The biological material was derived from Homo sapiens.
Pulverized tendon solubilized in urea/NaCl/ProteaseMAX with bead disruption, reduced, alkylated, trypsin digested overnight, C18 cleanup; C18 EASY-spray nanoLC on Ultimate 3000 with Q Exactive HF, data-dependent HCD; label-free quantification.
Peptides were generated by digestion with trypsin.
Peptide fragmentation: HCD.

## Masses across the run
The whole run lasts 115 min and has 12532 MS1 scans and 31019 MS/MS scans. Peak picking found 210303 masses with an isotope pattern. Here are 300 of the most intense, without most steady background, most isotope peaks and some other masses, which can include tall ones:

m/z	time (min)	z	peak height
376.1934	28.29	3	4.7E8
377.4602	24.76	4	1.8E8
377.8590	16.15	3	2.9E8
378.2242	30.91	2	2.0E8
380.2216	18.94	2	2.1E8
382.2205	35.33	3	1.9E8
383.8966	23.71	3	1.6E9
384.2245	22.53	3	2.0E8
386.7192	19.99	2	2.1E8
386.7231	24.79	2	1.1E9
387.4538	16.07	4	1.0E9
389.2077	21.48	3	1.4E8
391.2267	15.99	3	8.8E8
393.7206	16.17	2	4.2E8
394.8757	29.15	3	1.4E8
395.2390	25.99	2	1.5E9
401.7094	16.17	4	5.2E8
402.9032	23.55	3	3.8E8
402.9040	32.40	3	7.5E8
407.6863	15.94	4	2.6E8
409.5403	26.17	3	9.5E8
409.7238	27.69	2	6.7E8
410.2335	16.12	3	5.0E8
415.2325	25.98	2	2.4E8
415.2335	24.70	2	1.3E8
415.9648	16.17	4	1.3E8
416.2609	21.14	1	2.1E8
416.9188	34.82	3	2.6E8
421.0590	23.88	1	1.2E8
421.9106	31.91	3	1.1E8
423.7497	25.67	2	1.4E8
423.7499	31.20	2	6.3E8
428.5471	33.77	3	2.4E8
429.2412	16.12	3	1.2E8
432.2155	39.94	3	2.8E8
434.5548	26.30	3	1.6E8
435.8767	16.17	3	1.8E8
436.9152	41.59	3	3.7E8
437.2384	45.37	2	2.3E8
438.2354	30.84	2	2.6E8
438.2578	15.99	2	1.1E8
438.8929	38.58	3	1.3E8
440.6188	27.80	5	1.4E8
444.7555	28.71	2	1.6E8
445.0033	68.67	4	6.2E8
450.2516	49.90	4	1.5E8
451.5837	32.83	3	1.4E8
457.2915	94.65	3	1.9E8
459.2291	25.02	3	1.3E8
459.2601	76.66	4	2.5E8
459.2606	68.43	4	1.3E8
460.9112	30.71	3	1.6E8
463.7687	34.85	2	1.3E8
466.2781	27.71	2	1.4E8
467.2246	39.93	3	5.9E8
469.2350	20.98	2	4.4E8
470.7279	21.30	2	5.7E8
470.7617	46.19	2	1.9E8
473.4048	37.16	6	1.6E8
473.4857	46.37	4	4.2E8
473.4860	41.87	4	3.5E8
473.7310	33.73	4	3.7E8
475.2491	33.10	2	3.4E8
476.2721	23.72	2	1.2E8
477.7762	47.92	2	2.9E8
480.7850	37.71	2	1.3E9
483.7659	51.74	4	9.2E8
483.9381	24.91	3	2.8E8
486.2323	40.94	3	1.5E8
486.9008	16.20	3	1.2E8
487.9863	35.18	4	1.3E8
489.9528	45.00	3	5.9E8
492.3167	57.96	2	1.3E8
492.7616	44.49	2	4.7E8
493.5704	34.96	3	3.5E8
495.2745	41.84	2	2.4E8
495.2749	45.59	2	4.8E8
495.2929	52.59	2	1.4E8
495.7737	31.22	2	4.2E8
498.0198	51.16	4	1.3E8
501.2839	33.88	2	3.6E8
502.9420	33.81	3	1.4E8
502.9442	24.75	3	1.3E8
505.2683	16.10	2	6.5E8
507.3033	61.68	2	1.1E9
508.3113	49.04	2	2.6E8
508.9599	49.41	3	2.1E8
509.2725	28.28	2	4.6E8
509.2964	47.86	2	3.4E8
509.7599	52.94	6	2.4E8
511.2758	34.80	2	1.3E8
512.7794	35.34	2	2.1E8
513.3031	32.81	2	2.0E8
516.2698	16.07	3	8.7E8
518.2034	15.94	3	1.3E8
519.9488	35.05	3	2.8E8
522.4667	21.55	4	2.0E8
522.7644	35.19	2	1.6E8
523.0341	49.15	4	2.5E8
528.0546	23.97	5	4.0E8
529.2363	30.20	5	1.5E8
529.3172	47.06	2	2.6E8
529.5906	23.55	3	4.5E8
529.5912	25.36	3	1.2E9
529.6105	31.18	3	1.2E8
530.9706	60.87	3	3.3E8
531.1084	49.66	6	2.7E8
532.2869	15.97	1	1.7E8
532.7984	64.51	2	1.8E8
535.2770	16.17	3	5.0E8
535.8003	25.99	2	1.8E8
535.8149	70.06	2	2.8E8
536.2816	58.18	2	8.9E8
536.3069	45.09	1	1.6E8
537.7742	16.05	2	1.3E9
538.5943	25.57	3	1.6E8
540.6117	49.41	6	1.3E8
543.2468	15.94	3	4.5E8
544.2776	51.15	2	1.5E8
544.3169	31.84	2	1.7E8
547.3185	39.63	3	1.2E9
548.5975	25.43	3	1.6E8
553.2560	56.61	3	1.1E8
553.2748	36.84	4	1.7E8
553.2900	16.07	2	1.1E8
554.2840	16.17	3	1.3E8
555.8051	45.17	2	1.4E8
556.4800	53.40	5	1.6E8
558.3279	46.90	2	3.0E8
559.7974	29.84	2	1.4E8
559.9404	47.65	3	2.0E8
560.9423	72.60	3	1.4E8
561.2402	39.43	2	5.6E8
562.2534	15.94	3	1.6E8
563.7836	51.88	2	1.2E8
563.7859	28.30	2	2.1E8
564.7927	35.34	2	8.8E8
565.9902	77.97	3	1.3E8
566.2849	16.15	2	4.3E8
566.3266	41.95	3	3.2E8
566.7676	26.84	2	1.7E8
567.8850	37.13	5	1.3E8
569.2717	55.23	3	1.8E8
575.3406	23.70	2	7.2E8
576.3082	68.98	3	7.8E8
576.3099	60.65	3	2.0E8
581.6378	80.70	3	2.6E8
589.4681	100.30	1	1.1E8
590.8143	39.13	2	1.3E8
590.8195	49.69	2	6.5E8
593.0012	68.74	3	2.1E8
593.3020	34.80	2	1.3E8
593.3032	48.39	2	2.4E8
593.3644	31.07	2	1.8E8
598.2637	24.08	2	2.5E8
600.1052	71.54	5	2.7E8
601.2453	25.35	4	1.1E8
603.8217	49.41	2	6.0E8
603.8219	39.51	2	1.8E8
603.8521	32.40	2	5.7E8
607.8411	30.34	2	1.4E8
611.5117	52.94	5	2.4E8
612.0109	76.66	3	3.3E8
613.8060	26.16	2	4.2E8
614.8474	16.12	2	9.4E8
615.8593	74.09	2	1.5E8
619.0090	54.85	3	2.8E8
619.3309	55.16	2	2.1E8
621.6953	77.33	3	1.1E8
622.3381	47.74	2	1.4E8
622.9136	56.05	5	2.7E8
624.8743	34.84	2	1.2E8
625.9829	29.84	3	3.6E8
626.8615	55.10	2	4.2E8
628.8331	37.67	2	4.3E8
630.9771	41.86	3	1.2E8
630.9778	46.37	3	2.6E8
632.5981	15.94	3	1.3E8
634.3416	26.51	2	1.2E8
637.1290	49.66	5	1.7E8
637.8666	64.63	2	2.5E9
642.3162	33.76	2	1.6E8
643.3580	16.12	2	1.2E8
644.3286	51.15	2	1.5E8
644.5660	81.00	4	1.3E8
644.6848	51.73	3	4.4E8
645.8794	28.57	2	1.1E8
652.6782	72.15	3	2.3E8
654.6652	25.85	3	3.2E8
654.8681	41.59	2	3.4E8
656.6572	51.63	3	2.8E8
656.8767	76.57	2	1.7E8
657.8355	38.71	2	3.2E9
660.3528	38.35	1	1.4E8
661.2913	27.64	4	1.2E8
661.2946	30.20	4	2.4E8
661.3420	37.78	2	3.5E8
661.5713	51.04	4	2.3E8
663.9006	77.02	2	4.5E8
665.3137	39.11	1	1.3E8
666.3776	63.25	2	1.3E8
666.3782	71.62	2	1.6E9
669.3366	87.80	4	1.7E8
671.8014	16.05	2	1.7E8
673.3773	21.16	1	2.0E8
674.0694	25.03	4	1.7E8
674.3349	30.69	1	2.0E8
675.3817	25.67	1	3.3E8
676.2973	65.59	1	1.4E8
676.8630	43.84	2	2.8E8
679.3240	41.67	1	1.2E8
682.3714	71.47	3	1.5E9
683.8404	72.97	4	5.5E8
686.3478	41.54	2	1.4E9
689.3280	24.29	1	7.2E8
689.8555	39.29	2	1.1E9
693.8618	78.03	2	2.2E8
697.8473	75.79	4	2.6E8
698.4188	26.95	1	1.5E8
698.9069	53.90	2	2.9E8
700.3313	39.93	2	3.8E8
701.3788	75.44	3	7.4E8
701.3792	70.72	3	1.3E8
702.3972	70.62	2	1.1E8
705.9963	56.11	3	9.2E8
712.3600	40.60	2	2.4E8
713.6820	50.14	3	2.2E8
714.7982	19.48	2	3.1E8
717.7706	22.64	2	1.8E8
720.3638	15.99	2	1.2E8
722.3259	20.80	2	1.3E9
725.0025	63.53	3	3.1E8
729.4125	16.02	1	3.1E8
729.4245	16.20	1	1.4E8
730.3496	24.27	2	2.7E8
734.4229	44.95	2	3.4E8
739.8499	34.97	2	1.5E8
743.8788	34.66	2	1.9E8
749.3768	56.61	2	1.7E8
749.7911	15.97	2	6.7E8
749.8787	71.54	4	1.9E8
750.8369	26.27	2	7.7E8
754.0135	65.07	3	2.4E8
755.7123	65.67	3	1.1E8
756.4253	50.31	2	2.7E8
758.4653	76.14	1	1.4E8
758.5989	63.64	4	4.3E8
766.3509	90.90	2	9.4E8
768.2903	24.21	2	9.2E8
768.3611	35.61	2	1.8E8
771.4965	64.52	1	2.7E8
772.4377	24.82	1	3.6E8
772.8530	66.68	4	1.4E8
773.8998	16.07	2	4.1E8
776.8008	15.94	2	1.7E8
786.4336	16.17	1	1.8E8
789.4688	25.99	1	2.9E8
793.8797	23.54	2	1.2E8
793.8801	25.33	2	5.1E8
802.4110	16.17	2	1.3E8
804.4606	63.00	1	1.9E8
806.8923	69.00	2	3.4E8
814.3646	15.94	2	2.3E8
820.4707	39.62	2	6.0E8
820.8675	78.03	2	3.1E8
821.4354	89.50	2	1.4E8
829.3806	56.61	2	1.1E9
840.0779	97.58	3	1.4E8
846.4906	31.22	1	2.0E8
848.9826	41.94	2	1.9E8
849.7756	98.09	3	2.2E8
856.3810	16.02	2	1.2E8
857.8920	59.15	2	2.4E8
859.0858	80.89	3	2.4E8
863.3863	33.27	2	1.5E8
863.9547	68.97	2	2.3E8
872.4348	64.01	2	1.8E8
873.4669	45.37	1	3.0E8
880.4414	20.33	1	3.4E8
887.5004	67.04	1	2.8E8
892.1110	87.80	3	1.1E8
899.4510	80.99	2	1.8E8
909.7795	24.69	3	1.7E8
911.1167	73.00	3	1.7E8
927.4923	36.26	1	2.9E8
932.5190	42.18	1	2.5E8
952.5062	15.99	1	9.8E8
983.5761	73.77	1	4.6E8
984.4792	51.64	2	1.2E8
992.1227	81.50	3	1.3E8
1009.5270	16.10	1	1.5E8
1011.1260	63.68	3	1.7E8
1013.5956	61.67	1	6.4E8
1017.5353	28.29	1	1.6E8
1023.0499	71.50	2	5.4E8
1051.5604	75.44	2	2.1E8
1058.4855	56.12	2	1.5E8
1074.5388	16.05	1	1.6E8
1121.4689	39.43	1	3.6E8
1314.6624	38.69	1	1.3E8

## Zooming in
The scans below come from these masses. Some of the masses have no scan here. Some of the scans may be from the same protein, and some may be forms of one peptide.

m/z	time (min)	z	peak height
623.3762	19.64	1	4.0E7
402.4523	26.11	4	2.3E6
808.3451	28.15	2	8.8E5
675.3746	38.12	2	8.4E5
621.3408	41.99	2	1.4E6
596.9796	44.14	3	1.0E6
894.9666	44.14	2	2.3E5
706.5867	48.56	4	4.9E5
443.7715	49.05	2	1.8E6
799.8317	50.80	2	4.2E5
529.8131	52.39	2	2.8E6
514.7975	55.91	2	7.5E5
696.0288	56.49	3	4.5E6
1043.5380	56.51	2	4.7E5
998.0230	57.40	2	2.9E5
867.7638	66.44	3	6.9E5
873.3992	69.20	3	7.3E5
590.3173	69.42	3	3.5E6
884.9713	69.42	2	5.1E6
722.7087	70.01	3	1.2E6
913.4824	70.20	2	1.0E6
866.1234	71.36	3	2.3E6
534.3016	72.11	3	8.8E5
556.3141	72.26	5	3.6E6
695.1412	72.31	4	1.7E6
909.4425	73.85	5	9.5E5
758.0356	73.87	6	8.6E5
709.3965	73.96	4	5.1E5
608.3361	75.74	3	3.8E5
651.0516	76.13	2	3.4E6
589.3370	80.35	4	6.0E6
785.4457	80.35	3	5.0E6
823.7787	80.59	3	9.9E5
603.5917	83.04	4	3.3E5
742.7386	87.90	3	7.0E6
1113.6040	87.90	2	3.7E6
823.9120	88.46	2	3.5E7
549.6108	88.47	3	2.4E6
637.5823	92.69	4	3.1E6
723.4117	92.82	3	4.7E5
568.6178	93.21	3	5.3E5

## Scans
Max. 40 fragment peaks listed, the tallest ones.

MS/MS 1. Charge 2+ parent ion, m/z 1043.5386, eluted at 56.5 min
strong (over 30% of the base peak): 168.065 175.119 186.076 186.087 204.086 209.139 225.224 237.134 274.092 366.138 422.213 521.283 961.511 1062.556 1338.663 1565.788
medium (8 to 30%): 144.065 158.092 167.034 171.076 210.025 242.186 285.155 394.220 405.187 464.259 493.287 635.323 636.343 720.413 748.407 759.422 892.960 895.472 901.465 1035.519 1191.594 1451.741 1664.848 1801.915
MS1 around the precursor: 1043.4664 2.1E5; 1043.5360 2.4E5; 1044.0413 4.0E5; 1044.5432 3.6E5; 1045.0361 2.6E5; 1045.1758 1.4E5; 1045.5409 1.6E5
Candidates:
#1 NAVHVNLFETPVEAQYVR | near certain, 99%
Labelled peaks: b4+ (422.21) | y13+ (1565.79) | b5+ (521.28) | y8+ (961.51) | y11+ (1338.66) | internal VH (237.13) | internal VH-CO (209.14) | b2+ (186.09) | y9+ (1062.56) | y1+ (175.12) | y14+ (1664.85) | y12+ (1451.74) | y10+ (1191.59) | b6+ (635.32) | y5+ (636.34) | b3+ (285.16) | a5+ (493.29) | b7+ (748.41) | a4+ (394.22) | b4-NH3+ (405.19) | a2+ (158.09) | internal HVNL (464.26) | y15+ (1801.92) | y15++ (901.47) | a7+ (720.41) | y15-NH3++ (892.96) | b8+ (895.47)

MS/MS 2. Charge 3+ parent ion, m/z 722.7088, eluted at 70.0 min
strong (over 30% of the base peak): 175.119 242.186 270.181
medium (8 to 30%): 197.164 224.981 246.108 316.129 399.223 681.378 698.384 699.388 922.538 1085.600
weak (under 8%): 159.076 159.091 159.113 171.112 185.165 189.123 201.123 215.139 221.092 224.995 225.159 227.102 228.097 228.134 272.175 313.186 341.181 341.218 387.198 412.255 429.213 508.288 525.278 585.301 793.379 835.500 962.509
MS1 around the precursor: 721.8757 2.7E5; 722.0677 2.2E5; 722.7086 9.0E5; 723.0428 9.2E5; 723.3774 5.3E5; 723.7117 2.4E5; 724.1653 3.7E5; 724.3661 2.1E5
Candidates:
#1 [+57.0215]-LVEWIIVQC[+57.0215]GPDVGRPDR | toss-up, 40%
Labelled peaks: a2+ (242.19) | b2+ (270.18) | y1+ (175.12) | b3+ (399.22) | y6+ (699.39) | internal EW (316.13) | y6-H2O+ (681.38) | b5+ (698.38) | internal EWI (429.21) | b4+ (585.30) | y3+ (387.20) | imm. W (159.09) | internal PDVGR (525.28) | internal VQ (228.13) | internal IVQ (341.22) | b1+ (171.11)

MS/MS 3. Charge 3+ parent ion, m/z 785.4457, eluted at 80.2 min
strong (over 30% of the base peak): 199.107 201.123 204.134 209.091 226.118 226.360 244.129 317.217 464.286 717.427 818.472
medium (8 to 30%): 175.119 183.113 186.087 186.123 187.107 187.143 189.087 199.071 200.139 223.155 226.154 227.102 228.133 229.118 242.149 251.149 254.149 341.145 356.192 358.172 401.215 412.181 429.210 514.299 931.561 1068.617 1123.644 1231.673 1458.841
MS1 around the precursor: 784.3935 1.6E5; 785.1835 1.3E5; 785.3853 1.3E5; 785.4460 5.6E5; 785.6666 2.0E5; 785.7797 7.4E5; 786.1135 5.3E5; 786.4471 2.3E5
Candidates:
#1 DKNALQNIILYHLTPGVFIGK | near certain, 99%
Labelled peaks: y2+ (204.13) | y7+ (717.43) | b2-H2O+ (226.12) | y8+ (818.47) | b2+ (244.13) | y3+ (317.22) | internal TP (199.11) | y4+ (464.29) | y9+ (931.56) | b2-NH3+ (227.10) | y2-H2O+ (186.12) | y11+ (1231.67) | internal LQN (356.19) | internal PGVFI (514.30) | internal HL (251.15) | internal PGV (254.15) | b3-NH3+ (341.15) | a4+ (401.22) | internal LQ (242.15) | y2-NH3+ (187.11) | y10+ (1068.62) | internal NA (186.09) | b3+ (358.17) | b4+ (429.21) | b10+ (1123.64) | internal NI (228.13) | internal HL-CO (223.16) | internal NI-CO (200.14) | b4-NH3+ (412.18)

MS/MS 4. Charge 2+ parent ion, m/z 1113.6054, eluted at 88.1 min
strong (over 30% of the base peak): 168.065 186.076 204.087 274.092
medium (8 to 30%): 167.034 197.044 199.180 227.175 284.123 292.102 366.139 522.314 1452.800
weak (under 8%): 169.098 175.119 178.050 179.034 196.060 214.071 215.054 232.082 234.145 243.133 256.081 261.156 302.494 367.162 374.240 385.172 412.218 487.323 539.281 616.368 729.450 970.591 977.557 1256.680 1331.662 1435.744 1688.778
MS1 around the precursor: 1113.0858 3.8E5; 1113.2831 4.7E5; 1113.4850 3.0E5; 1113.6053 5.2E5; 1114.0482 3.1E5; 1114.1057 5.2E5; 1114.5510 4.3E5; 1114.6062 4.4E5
Candidates:
#1 LLYPADTPVGNDQLLEILNK | very likely, 90%
Labelled peaks: b2+ (227.18) | y13+ (1452.80) | a2+ (199.18) | y3+ (374.24) | y2+ (261.16) | y11+ (1256.68) | y4+ (487.32) | y6+ (729.45) | y8+ (970.59) | y5+ (616.37)

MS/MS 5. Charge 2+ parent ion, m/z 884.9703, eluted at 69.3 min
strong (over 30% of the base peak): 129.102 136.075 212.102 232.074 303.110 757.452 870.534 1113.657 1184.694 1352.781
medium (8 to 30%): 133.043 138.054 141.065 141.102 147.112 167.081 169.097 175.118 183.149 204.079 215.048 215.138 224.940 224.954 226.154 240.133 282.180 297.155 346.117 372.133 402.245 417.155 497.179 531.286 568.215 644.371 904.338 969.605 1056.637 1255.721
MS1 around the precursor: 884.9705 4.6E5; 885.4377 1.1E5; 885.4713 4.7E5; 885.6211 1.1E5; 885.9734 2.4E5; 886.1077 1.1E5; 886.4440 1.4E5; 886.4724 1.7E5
Candidates:
#1 AC[+57.0215]ANPAAGSVILLENLR | near certain, 99%
Labelled peaks: b2+ (232.07) | y13+ (1352.78) | y10+ (1113.66) | internal NP (212.10) | y11+ (1184.69) | y7+ (870.53) | b3+ (303.11) | y6+ (757.45) | y5+ (644.37) | internal PA-CO (141.10) | a2+ (204.08) | y1+ (175.12) | y4+ (531.29) | internal C[+57.0215]AN (346.12) | internal PAA (240.13) | imm. C(cam) (133.04) | y12+ (1255.72) | b6-NH3+ (568.22) | internal PA (169.10) | y9+ (1056.64) | b4+ (417.16) | y3+ (402.25) | y8+ (969.61) | b5-NH3+ (497.18) | internal PAAG (297.16)

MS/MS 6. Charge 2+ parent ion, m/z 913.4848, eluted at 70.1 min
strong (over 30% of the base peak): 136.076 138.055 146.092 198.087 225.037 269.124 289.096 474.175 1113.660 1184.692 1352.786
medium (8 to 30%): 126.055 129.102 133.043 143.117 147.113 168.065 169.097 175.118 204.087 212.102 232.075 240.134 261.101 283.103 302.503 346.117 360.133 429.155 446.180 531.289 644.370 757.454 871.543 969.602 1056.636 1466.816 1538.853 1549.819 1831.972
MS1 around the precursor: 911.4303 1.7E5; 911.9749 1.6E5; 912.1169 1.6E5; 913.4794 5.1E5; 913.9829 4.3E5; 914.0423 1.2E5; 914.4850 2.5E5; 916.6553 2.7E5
Compared with scan 5, the neutral mass is about 57.03 Da heavier. Shared peaks include that scan's y4+, y5+, y6+, y8+, y9+, y10+, y11+ and y13+. Moved by the same mass: that scan's b2+ to 289.10, b3+ to 360.13, b4+ to 474.18.
Candidates:
#1 [+57.0215]-AC[+57.0215]ANPAAGSVILLENLR | likely, 75%
Labelled peaks: y13+ (1352.79) | y10+ (1113.66) | b2+ (289.10) | y11+ (1184.69) | b4+ (474.18) | b3+ (360.13) | a2+ (261.10) | y6+ (757.45) | y1+ (175.12) | y14+ (1466.82) | imm. C(cam) (133.04) | a4+ (446.18) | internal C[+57.0215]AN (346.12) | y8+ (969.60) | y4+ (531.29) | y5+ (644.37) | y9+ (1056.64) | internal NP (212.10) | internal PAA (240.13) | internal PA (169.10) | internal C[+57.0215]A (232.08)

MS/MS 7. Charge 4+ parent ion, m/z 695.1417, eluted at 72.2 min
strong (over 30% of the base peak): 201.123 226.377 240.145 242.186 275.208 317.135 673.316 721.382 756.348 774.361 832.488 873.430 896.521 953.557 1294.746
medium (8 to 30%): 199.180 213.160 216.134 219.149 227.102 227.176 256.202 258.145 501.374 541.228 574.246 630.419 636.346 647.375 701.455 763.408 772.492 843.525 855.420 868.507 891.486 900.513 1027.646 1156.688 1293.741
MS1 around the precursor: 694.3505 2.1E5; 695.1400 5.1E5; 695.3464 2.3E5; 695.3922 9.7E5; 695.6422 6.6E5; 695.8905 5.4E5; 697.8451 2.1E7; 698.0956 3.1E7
Candidates:
#1 SKDDQVTVIGAGVTLHEALAAAELLKK | near certain, 99%
Labelled peaks: b8+ (873.43) | y18++ (896.52) | b7+ (774.36) | b6+ (673.32) | b7-H2O+ (756.35) | internal LK (242.19) | internal VT (201.12) | y2+ (275.21) | y16++ (832.49) | y12+ M+1 (1294.75) | y8+ (843.53) | y12+ (1293.74) | internal GVT (258.15) | y7+ (772.49) | b8-H2O+ (855.42) | internal VI (213.16) | b2+ (216.13) | internal LL-CO (199.18) | b5+ (574.25) | y10+ (1027.65) | y11+ (1156.69) | y5+ (630.42) | y4+ (501.37) | y12++ (647.38) | internal LL (227.18) | y6+ (701.46)

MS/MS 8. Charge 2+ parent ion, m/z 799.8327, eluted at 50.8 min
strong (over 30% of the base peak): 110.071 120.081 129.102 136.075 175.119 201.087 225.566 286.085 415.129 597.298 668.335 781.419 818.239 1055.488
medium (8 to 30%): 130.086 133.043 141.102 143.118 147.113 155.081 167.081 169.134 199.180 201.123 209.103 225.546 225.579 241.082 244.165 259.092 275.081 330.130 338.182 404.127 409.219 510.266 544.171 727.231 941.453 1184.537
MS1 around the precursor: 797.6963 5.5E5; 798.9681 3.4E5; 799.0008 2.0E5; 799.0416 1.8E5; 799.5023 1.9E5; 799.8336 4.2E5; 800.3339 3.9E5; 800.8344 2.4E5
Candidates:
#1 C[+39.9949]AAEENC[+57.0215]LASTAYR | likely, 70%
Labelled peaks: y6+ (668.34) | y5+ (597.30) | y1+ (175.12) | b3+ (286.09) | internal AE (201.09) | y7+ (781.42) | y9+ (1055.49) | imm. Y (136.08) | b7+ (818.24) | b4+ (415.13) | y3+ (409.22) | y8+ (941.45) | y2+ (338.18) | y4+ (510.27) | y10+ (1184.54) | internal EE (259.09) | internal EE-H2O (241.08) | imm. C(cam) (133.04) | b5+ (544.17) | internal NC[+57.0215] (275.08) | internal AEE (330.13)

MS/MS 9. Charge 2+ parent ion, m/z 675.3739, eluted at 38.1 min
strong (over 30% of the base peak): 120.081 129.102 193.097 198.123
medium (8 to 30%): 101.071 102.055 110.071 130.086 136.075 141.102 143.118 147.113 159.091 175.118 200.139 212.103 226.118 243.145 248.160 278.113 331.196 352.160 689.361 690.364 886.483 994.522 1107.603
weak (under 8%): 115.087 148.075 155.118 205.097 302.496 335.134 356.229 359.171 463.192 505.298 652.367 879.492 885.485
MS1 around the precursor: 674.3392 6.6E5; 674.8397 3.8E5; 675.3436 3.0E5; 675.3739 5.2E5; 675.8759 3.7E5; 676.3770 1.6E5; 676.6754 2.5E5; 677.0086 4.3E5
Candidates:
#1 [+57.0215]-GKLDVQFSGLTK | toss-up, 55%
#2 GK[+57.0215]LDVQFSGLTK | long shot, 20%
These differ only in where the modification sits.
Labelled peaks, taking the likeliest candidate: y1-H2O+ (129.10) | imm. F (120.08) | b2+ (243.15) | y1+ (147.11) | imm. Q (101.07) | y9+ (994.52) | y10+ (1107.60) | y1-NH3+ (130.09) | y2+ (248.16) | b2-NH3+ (226.12) | y8+ (879.49) | b3+ (356.23) | y5+ (505.30) | y6+ (652.37)

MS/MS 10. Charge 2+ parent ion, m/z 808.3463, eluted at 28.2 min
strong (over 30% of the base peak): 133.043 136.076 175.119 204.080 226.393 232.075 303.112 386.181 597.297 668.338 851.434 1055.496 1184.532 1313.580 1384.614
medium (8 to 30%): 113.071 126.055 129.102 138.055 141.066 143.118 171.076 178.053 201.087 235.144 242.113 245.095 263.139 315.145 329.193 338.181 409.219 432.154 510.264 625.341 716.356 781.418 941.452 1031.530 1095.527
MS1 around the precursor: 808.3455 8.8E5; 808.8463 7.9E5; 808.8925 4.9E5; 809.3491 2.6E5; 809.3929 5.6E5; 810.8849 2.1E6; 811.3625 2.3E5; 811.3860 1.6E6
Candidates:
#1 C[+57.0215]AAEENC[+57.0215]LASTAYR | near certain, 99%
Labelled peaks: a2+ (204.08) | b3+ (303.11) | b2+ (232.08) | y9+ (1055.50) | y12+ (1384.61) | y10+ (1184.53) | y11+ (1313.58) | y1+ (175.12) | y5+ (597.30) | y6+ (668.34) | imm. Y (136.08) | a1+ (133.04) | y8+ (941.45) | y7+ (781.42) | y2+ (338.18) | internal AE (201.09) | y4+ (510.26) | y3+ (409.22) | b4+ (432.15)

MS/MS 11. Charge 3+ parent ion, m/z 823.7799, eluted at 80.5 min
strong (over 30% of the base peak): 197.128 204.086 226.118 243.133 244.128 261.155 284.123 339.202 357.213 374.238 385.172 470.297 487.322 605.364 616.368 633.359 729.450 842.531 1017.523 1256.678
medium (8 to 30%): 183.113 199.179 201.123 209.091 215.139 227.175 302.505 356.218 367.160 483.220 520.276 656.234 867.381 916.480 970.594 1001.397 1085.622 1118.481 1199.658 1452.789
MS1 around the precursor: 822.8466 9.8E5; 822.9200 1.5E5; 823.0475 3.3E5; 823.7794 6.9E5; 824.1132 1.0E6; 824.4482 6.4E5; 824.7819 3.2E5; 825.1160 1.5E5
Compared with scan 4, the neutral mass is about 243.12 Da heavier. Recurring here: that scan's y2+, y3+, y4+, y5+, y6+, y8+, y11+ and y13+. Shifted by that mass: scan 4's b2+ to 470.30 (b4+ here).
Candidates:
#1 DKLLYPADTPVGNDQLLEILNK | near certain, 99%
Labelled peaks: b5+ (633.36) | y2+ (261.16) | y6+ (729.45) | y3+ (374.24) | b2-H2O+ (226.12) | b4+ (470.30) | y5+ (616.37) | y4+ (487.32) | internal PAD (284.12) | b9+ (1017.52) | internal PADT (385.17) | b2+ (244.13) | y11+ (1256.68) | y7+ (842.53) | internal PV (197.13) | b3-H2O+ (339.20) | internal LE (243.13) | b3+ (357.21) | a5+ (605.36) | internal LL (227.18) | y10+ (1199.66) | b8+ (916.48) | internal LL-CO (199.18) | y6-H2O++ (356.22) | y13+ (1452.79) | y8+ (970.59) | internal PVGND (483.22) | y9+ (1085.62) | internal LE-CO (215.14)

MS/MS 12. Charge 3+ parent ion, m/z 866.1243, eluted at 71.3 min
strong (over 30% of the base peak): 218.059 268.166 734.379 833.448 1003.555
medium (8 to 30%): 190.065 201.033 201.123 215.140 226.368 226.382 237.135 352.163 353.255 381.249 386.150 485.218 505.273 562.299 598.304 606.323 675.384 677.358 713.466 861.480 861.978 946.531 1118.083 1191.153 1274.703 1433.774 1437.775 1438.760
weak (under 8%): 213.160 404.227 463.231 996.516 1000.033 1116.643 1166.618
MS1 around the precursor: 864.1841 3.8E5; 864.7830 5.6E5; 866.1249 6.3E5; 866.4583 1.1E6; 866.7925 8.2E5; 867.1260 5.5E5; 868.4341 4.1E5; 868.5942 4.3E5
Candidates:
#1 GC[+57.0215]PAVLPIDHVYGTLGIVGATTTQR | near certain, 99%
Labelled peaks: y7+ (734.38) | y8+ (833.45) | internal PAV (268.17) | y10+ (1003.56) | b2+ (218.06) | internal PAVL (381.25) | y14+ (1437.78) | y6+ (677.36) | internal PIDHV (562.30) | b4+ (386.15) | b5+ (485.22) | y5+ (606.32) | y13+ (1274.70) | internal TL (215.14) | y4+ (505.27) | a2+ (190.07) | b6+ (598.30) | y9+ (946.53) | internal DHV (352.16) | internal HV (237.14) | y19++ (1000.03) | internal VL (213.16) | internal PIDH (463.23) | y3+ (404.23) | y11+ (1116.64)

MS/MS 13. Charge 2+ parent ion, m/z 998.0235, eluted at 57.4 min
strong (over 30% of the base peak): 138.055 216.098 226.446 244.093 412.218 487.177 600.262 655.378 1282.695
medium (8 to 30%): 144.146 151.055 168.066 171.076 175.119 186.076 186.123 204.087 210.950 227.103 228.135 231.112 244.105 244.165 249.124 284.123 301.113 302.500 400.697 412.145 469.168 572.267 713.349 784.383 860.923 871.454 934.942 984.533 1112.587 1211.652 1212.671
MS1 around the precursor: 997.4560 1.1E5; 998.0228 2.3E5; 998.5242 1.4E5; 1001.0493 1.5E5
Candidates:
#1 [+57.0215]-DAGEGLLAVQITDPEGKPK | toss-up, 60%
#2 D[+57.0215]AGEGLLAVQITDPEGKPK | long shot, 10%
These differ only in where the modification sits.
Labelled peaks, taking the likeliest candidate: b2+ (244.09) | y6+ (655.38) | b5+ (487.18) | b6+ (600.26) | a2+ (216.10) | internal PEGK (412.22) | y12+ (1282.70) | y2+ (244.17) | y11+ (1211.65) | b8+ (784.38) | a6+ (572.27) | b3+ (301.11) | y10+ (1112.59) | internal PEG (284.12) | b7+ (713.35) | b5-H2O+ (469.17) | internal GK (186.12) | y8+ (871.45) | y9+ (984.53) | b4-H2O+ (412.15) | internal VQ (228.14) | internal PE (227.10)

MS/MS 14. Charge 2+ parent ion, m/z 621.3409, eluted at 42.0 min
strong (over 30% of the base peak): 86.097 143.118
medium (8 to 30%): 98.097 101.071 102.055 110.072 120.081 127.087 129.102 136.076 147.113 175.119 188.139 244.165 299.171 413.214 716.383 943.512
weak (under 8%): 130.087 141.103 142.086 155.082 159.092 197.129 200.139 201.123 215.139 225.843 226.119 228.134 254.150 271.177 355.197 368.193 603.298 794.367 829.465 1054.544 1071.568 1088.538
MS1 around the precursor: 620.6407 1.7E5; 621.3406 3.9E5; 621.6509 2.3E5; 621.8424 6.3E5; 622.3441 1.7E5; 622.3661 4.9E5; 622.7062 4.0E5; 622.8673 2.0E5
Candidates:
#1 [+57.0215]-IQNILTEEPK | very likely, 90%
Labelled peaks: a1+ (143.12) | imm. L/I (86.10) | y1-H2O+ (129.10) | y2+ (244.17) | y1+ (147.11) | y8+ (943.51) | imm. Q (101.07) | b2+ (299.17) | y6+ (716.38) | imm. E (102.06) | b3+ (413.21) | y1-NH3+ (130.09) | y3-H2O+ (355.20) | y5+ (603.30) | y9+ (1071.57) | internal NI (228.13) | y9-NH3+ (1054.54) | internal LT-H2O (197.13) | y7+ (829.47) | a2+ (271.18) | internal NI-CO (200.14) | internal LT (215.14)

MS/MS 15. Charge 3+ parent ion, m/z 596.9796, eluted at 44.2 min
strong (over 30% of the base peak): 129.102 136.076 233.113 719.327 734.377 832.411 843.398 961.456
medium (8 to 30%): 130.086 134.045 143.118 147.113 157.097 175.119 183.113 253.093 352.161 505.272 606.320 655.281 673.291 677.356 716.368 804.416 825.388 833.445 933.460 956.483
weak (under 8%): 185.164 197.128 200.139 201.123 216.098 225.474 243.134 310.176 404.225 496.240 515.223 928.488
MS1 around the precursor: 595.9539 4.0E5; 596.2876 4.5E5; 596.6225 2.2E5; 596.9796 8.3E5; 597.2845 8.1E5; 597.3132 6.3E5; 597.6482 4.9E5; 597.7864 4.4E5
Against scan 12, the neutral mass is about 807.43 Da lighter. Shared peaks include scan 12's y3+, y4+, y5+, y6+, y7+ and y8+.
Candidates:
#1 DHVYGTLGIVGATTTQR | near certain, 99%
Labelled peaks: y7+ (734.38) | b8+ (843.40) | internal VG-CO (129.10) | imm. Y (136.08) | y8+ (833.45) | y5+ (606.32) | b3+ (352.16) | b9+ (956.48) | y6+ (677.36) | y1+ (175.12) | y4+ (505.27) | b2+ (253.09) | b6+ (673.29) | b8-H2O+ (825.39) | y7-H2O+ (716.37) | b6-H2O+ (655.28) | internal VG (157.10) | y3+ (404.23) | b4+ (515.22) | a9+ (928.49)

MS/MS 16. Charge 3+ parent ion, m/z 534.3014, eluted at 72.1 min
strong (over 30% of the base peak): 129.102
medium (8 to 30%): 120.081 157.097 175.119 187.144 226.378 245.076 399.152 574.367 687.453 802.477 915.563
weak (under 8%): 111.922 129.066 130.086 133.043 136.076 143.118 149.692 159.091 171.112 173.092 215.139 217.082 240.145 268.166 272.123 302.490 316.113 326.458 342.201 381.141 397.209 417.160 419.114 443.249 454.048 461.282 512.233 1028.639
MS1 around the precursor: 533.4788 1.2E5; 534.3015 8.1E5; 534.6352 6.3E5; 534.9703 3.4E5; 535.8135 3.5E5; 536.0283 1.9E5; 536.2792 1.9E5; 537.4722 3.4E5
Candidates:
#1 GVDEATIIDILTK[+57.0215]R | likely, 75%
Labelled peaks: a2+ (129.10) | internal DE (245.08) | b2+ (157.10) | y6+ (802.48) | y7+ (915.56) | internal TI-CO (187.14) | y5+ (687.45) | y4+ (574.37) | y1+ (175.12) | internal DEA (316.11) | y3+ (461.28) | internal TI (215.14) | internal DE-CO (217.08) | y8+ (1028.64) | internal DEAT (417.16) | b3+ (272.12) | internal AT (173.09) | internal IID (342.20) | internal TIID (443.25)

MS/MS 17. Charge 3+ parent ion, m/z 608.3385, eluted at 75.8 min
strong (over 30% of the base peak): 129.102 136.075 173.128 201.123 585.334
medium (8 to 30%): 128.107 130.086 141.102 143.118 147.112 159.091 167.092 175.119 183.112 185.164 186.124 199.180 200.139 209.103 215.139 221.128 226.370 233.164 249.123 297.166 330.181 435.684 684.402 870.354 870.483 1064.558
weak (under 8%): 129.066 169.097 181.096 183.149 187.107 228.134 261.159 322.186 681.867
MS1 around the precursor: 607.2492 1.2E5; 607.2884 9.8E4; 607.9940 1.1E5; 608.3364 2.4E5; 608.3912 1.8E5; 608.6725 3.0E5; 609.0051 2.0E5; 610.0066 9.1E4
Candidates:
#1 VTFLGLQH[+57.0215]WVPELAR | very likely, 90%
Labelled peaks: y5+ (585.33) | b2+ (201.12) | a2+ (173.13) | y7+ (870.48) | y6+ (684.40) | y1+ (175.12) | b3-H2O+ (330.18) | b2-H2O+ (183.11) | y8+ (1064.56) | imm. W (159.09) | y11++ (681.87)

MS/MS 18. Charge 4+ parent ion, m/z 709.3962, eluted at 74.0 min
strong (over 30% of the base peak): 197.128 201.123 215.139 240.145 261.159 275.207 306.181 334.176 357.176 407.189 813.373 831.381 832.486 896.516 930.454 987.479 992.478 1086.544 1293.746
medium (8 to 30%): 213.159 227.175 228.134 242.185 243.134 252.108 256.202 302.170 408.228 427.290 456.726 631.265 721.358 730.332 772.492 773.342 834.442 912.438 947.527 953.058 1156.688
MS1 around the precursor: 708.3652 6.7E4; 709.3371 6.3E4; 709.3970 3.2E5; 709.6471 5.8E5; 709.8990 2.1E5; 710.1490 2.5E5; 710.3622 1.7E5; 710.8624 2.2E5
Candidates:
#1 [+57.0215]-SKDDQVTVIGAGVTLHEALAAAELLKK | long shot, 20%
#2 SK[+57.0215]DDQVTVIGAGVTLHEALAAAELLKK | long shot, 10%
These differ only in where the modification sits.
Labelled peaks, taking the likeliest candidate: internal TL (215.14) | y18++ (896.52) | b7-H2O+ (813.37) | internal TL-H2O (197.13) | b7+ (831.38) | b8+ (930.45) | internal VT (201.12) | y16++ (832.49) | b7-H2O++ (407.19) | y2+ (275.21) | y12+ (1293.75) | y19++ (953.06) | internal LL (227.18) | internal QV (228.13) | b5+ (631.27) | b8-H2O++ (456.73) | b6+ (730.33) | y11+ (1156.69) | internal EL (243.13) | internal LK (242.19) | b8-H2O+ (912.44) | internal VI (213.16) | y7+ (772.49) | b4++ (252.11)

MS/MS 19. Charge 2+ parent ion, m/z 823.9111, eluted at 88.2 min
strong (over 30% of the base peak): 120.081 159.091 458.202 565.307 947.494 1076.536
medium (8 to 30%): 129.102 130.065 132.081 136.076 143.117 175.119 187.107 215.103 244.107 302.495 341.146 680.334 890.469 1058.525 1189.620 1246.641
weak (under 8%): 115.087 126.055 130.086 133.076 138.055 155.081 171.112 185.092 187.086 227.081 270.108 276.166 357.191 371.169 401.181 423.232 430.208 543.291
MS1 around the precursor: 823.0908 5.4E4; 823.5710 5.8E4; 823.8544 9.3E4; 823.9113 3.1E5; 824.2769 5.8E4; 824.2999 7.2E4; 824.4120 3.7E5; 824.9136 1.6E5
Candidates:
#1 DVWGIEGPIDAAFTR | near certain, 99%
Labelled peaks: imm. W (159.09) | b4+ (458.20) | y9+ (947.49) | y10+ (1076.54) | imm. F (120.08) | y5+ (565.31) | internal WG (244.11) | y8+ (890.47) | a2+ (187.11) | y12+ (1246.64) | internal GI-CO (143.12) | y1+ (175.12) | y11+ (1189.62) | b2+ (215.10) | y6+ (680.33) | y10-H2O+ (1058.53) | y3+ (423.23) | internal GI (171.11) | internal WGI (357.19) | y2+ (276.17) | b3+ (401.18) | internal GP (155.08) | a4+ (430.21)

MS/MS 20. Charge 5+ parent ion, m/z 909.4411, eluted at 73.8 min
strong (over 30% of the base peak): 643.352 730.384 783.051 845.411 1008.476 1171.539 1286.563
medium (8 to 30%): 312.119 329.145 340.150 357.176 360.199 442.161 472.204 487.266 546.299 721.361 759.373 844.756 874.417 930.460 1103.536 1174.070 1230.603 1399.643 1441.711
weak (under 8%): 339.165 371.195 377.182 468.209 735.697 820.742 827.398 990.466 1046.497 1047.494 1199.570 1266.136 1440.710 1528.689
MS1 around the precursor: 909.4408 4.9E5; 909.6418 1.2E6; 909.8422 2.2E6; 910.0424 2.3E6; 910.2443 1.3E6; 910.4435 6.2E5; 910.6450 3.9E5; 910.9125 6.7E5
Candidates:
#1 KHEAFESDLAAHQDRVEQIAAIAQELNELDYYDSPSVNAR | very likely, 90%
Labelled peaks: y8+ (845.41) | y6+ (643.35) | y7+ (730.38) | y9+ (1008.48) | y11+ (1286.56) | b21+++ (783.05) | y10+ (1171.54) | internal VEQ (357.18) | y3+ (360.20) | internal AQE (329.15) | b21++ (1174.07) | y12+ (1399.64) | b20+++ (759.37) | y5+ (546.30) | internal NELD (472.20) | internal DYY (442.16) | y9-H2O+ (990.47) | internal VEQ-H2O (339.17) | b22+++ (820.74) | b11+ (1199.57) | internal EQI (371.20) | y8-H2O+ (827.40) | b18++ (1046.50) | b19+++ (735.70) | b23++ (1266.14) | y13+ (1528.69)

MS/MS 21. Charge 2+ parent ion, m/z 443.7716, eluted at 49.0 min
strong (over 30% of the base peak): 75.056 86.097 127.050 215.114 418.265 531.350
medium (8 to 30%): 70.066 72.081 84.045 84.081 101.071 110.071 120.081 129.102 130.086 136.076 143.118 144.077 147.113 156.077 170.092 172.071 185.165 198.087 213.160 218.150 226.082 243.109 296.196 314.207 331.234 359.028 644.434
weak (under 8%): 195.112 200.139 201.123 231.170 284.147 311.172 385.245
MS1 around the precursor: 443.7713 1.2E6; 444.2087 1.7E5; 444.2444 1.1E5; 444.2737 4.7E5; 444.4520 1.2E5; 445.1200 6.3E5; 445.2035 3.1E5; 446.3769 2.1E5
Candidates:
#1 [+57.0215]-NALLSLAK | very likely, 90%
Labelled peaks: imm. L/I (86.10) | a2+ (215.11) | y5+ (531.35) | y4+ (418.27) | a1+ (144.08) | b2+ (243.11) | y6+ (644.43) | y2+ (218.15) | y1+ (147.11) | b1+ (172.07) | y1-H2O+ (129.10) | imm. K-NH3 (84.08) | y3+ (331.23) | y1-NH3+ (130.09) | y3-NH3+ (314.21) | b2-NH3+ (226.08) | internal ALLS (385.25) | y2-NH3+ (201.12) | y2-H2O+ (200.14)

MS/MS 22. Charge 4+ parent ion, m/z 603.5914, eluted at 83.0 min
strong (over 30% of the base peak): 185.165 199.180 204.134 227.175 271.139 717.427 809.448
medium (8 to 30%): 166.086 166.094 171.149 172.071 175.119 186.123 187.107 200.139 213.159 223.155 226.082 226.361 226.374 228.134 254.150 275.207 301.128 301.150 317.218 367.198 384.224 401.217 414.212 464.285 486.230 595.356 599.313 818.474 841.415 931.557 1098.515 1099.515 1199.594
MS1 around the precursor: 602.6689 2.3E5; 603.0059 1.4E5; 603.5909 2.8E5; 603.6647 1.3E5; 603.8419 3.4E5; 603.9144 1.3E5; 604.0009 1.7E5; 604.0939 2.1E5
Compared with scan 3, the neutral mass is about 57.02 Da heavier. Recurring here: scan 3's y2+, y3+, y4+, y7+, y8+ and y9+. Moved by the same mass: scan 3's b2+ to 301.15, b4+ to 486.23.
Candidates:
#1 [+57.0215]-DKNALQNIILYHLTPGVFIGK | likely, 65%
Labelled peaks: y7+ (717.43) | y2+ (204.13) | b4+ (486.23) | y8+ (818.47) | b2+ (301.15) | internal LYH (414.21) | y4+ (464.29) | b7+ (841.42) | y2-H2O+ (186.12) | y2-NH3+ (187.11) | y3+ (317.22) | b5+ (599.31) | y9+ (931.56) | internal PGV (254.15) | internal PGVF (401.22)

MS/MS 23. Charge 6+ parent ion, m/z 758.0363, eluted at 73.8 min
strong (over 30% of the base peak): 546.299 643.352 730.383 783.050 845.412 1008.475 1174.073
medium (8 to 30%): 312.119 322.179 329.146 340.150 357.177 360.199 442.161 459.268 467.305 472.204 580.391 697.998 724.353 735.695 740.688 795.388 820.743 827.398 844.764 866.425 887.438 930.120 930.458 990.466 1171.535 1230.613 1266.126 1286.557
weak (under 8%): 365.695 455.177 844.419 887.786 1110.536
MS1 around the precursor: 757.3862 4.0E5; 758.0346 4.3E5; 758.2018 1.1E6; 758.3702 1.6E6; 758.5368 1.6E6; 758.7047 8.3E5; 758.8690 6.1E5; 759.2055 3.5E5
The same neutral mass as scan 20, in a different charge state and at about the same time. Recurring here: that scan's y3+, y5+, y6+, y7+, y8+, y9+, y10+ and y11+.
Candidates:
#1 KHEAFESDLAAHQDRVEQIAAIAQELNELDYYDSPSVNAR | very likely, 90%
Labelled peaks: y6+ (643.35) | b21+++ (783.05) | y8+ (845.41) | y7+ (730.38) | y5+ (546.30) | y9+ (1008.48) | b21++ (1174.07) | y6++ (322.18) | b19+++ (735.70) | b25+++ M+1 (930.46) | y3+ (360.20) | y4+ (459.27) | y11+ (1286.56) | y7-NH3++ (357.18) | y8-H2O+ (827.40) | internal NELD (472.20) | b18+++ (698.00) | internal AQE (329.15) | b22+++ (820.74) | internal DYY (442.16) | b22++ (1230.61) | y9-H2O+ (990.47) | y10+ (1171.54) | b23++ (1266.13) | b25+++ (930.12) | y7++ (365.70) | b23+++ (844.42)

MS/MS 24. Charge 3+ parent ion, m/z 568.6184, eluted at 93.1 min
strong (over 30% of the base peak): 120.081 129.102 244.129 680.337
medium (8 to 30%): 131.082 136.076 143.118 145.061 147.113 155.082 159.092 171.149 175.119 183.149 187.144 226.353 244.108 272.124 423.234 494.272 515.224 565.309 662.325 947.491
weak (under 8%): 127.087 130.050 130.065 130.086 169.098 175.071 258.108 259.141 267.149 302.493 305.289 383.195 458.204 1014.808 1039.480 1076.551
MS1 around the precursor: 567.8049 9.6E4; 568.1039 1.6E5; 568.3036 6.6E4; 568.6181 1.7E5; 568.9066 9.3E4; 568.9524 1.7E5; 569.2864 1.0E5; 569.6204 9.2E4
Compared with scan 19, this peptide measures about 57.03 Da heavier. Recurring here: that scan's y1+, y3+, y5+, y6+ and y9+. Moved by the same mass: that scan's b2+ to 272.12, b3+ to 458.20, b4+ to 515.22.
Candidates:
#1 [+57.0215]-DVWGIEGPIDAAFTR | likely, 70%
Labelled peaks: imm. F (120.08) | a2+ (244.13) | y6+ (680.34) | b2+ (272.12) | y1+ (175.12) | b4+ (515.22) | imm. W (159.09) | y5+ (565.31) | internal WG (244.11) | y4+ (494.27) | y3+ (423.23) | internal GP (155.08) | a1+ (145.06) | y9+ (947.49) | y6-H2O+ (662.33) | b3+ (458.20) | internal GP-CO (127.09) | internal DAA (258.11) | internal GPID (383.20) | y2-NH3+ (259.14)

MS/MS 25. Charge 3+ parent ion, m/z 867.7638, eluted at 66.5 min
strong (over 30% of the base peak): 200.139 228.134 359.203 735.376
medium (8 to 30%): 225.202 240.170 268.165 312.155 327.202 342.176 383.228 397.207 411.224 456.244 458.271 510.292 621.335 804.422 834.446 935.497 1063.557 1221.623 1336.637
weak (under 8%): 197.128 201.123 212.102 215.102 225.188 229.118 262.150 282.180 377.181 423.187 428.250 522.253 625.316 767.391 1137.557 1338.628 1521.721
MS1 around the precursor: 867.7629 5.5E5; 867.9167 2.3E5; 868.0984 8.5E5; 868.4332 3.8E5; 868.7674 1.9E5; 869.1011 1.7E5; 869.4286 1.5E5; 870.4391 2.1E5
Candidates:
#1 [+57.0215]-GLVEPVDVVDNADGTQTVNYVPSR | likely, 75%
Labelled peaks: y3+ (359.20) | a2+ (200.14) | b2+ (228.13) | y6+ (735.38) | b3+ (327.20) | y4+ (458.27) | y8+ (935.50) | internal PVD (312.16) | b4+ (456.24) | y7+ (834.45) | internal PVDV (411.22) | y5+ (621.34) | y9+ (1063.56) | y11+ (1221.62) | internal PVDVV (510.29) | y12+ (1336.64) | y3-NH3+ (342.18) | internal VE (229.12) | internal PVDVVD (625.32) | b7+ (767.39) | internal VD (215.10) | internal VNY (377.18) | internal PV (197.13) | a4+ (428.25) | internal TV (201.12) | y2+ (262.15) | y14+ (1521.72)

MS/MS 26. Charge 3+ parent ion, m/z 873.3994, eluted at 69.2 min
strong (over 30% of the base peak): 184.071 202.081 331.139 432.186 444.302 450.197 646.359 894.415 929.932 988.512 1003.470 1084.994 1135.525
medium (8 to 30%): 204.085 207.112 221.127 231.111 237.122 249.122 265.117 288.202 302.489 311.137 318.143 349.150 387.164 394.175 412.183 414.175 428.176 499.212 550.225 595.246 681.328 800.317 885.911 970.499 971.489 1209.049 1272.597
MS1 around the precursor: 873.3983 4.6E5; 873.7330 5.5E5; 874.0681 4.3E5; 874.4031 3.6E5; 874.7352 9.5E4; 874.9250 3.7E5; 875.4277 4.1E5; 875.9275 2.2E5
Candidates:
#1 [+57.0215]-GSFTYFAPSNEAWDNLDSDIRR | toss-up, 40%
Labelled peaks: b2-H2O+ (184.07) | y15++ (894.42) | b4-H2O+ (432.19) | b2+ (202.08) | y5+ (646.36) | y16++ (929.93) | y17++ (1003.47) | y3+ (444.30) | y8+ (988.51) | y18++ (1084.99) | b3-H2O+ (331.14) | y19++ (1135.53) | b4+ (450.20) | b5-H2O+ (595.25) | internal FT (249.12) | internal TY (265.12) | internal PSNEA (499.21) | internal FTY-H2O (394.18) | internal PSNE (428.18) | internal EAW (387.16) | b3+ (349.15) | y20++ (1209.05) | internal FT-CO (221.13) | internal TY-CO (237.12) | y8-H2O+ (970.50) | internal YF (311.14) | internal FT-H2O (231.11) | y8-NH3+ (971.49) | internal FTY (412.18) | y10-NH3+ (1272.60)

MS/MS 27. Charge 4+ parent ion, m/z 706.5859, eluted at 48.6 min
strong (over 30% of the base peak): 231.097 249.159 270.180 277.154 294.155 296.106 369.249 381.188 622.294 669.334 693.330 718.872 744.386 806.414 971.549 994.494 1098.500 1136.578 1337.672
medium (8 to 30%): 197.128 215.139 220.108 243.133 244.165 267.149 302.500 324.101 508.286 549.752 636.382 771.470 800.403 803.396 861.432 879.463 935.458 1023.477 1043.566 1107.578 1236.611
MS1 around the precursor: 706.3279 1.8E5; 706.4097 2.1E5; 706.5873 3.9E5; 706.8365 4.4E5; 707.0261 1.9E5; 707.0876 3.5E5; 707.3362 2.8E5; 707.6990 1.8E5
Candidates:
#1 [+57.0215]-VHSPSGALEEC[+57.0215]YVTEIDQDKYAVR | toss-up, 55%
#2 VH[+57.0215]SPSGALEEC[+57.0215]YVTEIDQDKYAVR | long shot, 15%
These differ only in where the modification sits.
Labelled peaks, taking the likeliest candidate: b7+ (693.33) | b3+ (381.19) | y8+ (994.49) | y11++ (669.33) | b8+ (806.41) | y11+ (1337.67) | internal TE (231.10) | y12++ (718.87) | b2+ (294.16) | b6+ (622.29) | internal C[+57.0215]Y-CO (296.11) | y7+ (879.46) | y5+ (636.38) | internal LE (243.13) | y10+ (1236.61) | b9+ (935.46) | internal C[+57.0215]Y (324.10) | y9+ (1107.58) | internal LE-CO (215.14) | y13++ (800.40) | y4+ (508.29)

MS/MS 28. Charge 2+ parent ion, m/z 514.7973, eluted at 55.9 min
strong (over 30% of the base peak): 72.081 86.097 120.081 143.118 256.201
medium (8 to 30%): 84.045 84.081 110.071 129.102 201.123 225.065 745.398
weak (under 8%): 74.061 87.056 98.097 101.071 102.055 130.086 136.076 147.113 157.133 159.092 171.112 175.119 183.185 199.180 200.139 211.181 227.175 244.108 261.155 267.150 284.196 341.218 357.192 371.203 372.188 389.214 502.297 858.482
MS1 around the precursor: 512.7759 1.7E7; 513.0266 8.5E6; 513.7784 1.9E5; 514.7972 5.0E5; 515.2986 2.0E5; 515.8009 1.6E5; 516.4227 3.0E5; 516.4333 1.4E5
Candidates:
#1 [+57.0215]-LLGWIQNK | likely, 75%
Labelled peaks: imm. L/I (86.10) | a1+ (143.12) | a2+ (256.20) | y1-H2O+ (129.10) | imm. K-NH3 (84.08) | y6+ (745.40) | imm. Q-NH3 (84.05) | y2+ (261.16) | internal GW (244.11) | imm. N (87.06) | y3-NH3+ (372.19) | y3+ (389.21) | y4+ (502.30) | y1+ (147.11) | imm. Q (101.07) | b2+ (284.20) | internal LGW (357.19) | imm. W (159.09) | y3-H2O+ (371.20) | y7+ (858.48) | b3+ (341.22) | b1+ (171.11) | y1-NH3+ (130.09)

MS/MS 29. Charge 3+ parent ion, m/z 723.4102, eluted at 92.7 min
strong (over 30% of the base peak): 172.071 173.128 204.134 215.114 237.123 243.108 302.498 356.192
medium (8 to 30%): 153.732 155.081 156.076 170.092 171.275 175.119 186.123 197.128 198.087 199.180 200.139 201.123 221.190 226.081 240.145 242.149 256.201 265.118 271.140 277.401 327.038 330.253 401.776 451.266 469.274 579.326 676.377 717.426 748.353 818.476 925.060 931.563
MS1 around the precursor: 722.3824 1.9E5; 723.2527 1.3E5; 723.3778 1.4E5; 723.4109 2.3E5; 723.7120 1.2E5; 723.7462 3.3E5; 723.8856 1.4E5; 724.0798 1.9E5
Candidates:
#1 [+57.0215]-NALQNIILYHLTPGVFIGK | toss-up, 40%
Labelled peaks: b2+ (243.11) | a2+ (215.11) | b1+ (172.07) | y2+ (204.13) | b3+ (356.19) | y9+ (931.56) | b2-NH3+ (226.08) | y8+ (818.48) | y7+ (717.43) | y2-H2O+ (186.12) | internal LQNI (469.27)

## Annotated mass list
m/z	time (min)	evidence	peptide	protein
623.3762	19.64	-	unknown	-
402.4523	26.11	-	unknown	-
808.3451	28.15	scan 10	C[+57.0215]AAEENC[+57.0215]LASTAYR	LOX
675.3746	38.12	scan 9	[+57.0215]-GKLDVQFSGLTK (uncertain)	FLNA, if the peptide is right
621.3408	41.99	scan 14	[+57.0215]-IQNILTEEPK	PON1
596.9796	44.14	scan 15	DHVYGTLGIVGATTTQR	POSTN
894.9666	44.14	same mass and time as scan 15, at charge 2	DHVYGTLGIVGATTTQR	POSTN
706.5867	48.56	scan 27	[+57.0215]-VHSPSGALEEC[+57.0215]YVTEIDQDKYAVR (uncertain)	FLNA, if the peptide is right
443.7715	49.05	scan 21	[+57.0215]-NALLSLAK	ANXA1
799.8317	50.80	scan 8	C[+39.9949]AAEENC[+57.0215]LASTAYR (uncertain)	LOX, if the peptide is right
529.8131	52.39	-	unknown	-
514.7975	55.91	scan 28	[+57.0215]-LLGWIQNK (uncertain)	FLNA (or a close relative), if the peptide is right
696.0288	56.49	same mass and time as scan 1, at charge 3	NAVHVNLFETPVEAQYVR	MFGE8
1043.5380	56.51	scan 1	NAVHVNLFETPVEAQYVR	MFGE8
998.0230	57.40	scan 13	[+57.0215]-DAGEGLLAVQITDPEGKPK (uncertain)	FLNA, if the peptide is right
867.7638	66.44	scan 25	[+57.0215]-GLVEPVDVVDNADGTQTVNYVPSR (uncertain)	FLNA, if the peptide is right
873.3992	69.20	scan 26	[+57.0215]-GSFTYFAPSNEAWDNLDSDIRR (only a guess)	POSTN, if the peptide is right
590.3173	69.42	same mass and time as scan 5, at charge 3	AC[+57.0215]ANPAAGSVILLENLR	PGK1
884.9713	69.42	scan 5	AC[+57.0215]ANPAAGSVILLENLR	PGK1
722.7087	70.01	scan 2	[+57.0215]-LVEWIIVQC[+57.0215]GPDVGRPDR (only a guess)	TAGLN, if the peptide is right
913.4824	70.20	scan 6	[+57.0215]-AC[+57.0215]ANPAAGSVILLENLR (uncertain)	PGK1, if the peptide is right
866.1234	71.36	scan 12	GC[+57.0215]PAVLPIDHVYGTLGIVGATTTQR	POSTN
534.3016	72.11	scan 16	GVDEATIIDILTK[+57.0215]R (uncertain)	ANXA1, if the peptide is right
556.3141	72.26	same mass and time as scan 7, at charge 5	SKDDQVTVIGAGVTLHEALAAAELLKK	TKT
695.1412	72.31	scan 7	SKDDQVTVIGAGVTLHEALAAAELLKK	TKT
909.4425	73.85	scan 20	KHEAFESDLAAHQDRVEQIAAIAQELNELDYYDSPSVNAR	ACTN1
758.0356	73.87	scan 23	KHEAFESDLAAHQDRVEQIAAIAQELNELDYYDSPSVNAR	ACTN1
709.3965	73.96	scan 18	[+57.0215]-SKDDQVTVIGAGVTLHEALAAAELLKK (only a guess)	TKT, if the peptide is right
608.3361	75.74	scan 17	VTFLGLQH[+57.0215]WVPELAR	MFGE8
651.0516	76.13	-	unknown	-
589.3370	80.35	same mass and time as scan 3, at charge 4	DKNALQNIILYHLTPGVFIGK	POSTN
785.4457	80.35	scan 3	DKNALQNIILYHLTPGVFIGK	POSTN
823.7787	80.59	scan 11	DKLLYPADTPVGNDQLLEILNK	POSTN
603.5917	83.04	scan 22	[+57.0215]-DKNALQNIILYHLTPGVFIGK (uncertain)	POSTN, if the peptide is right
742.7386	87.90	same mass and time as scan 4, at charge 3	LLYPADTPVGNDQLLEILNK	POSTN
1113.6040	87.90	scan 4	LLYPADTPVGNDQLLEILNK	POSTN
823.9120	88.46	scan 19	DVWGIEGPIDAAFTR	VTN
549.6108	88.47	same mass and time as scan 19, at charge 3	DVWGIEGPIDAAFTR	VTN
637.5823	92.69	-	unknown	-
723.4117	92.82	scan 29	[+57.0215]-NALQNIILYHLTPGVFIGK (only a guess)	POSTN, if the peptide is right
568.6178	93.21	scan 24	[+57.0215]-DVWGIEGPIDAAFTR (uncertain)	VTN, if the peptide is right

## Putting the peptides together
- Scans 1 and 17: 2 peptides of Lactadherin (MFGE8, Q08431). These scans cover residues 93-107 and 189-206 of its 387 residues.
- Scans 3, 4, 11, 12 and 15: 5 peptides of Periostin (POSTN, Q15063). These scans cover residues 91-115, 555-575 and 625-646 of its 836 residues. Scans 22, 26 and 29 may belong here too.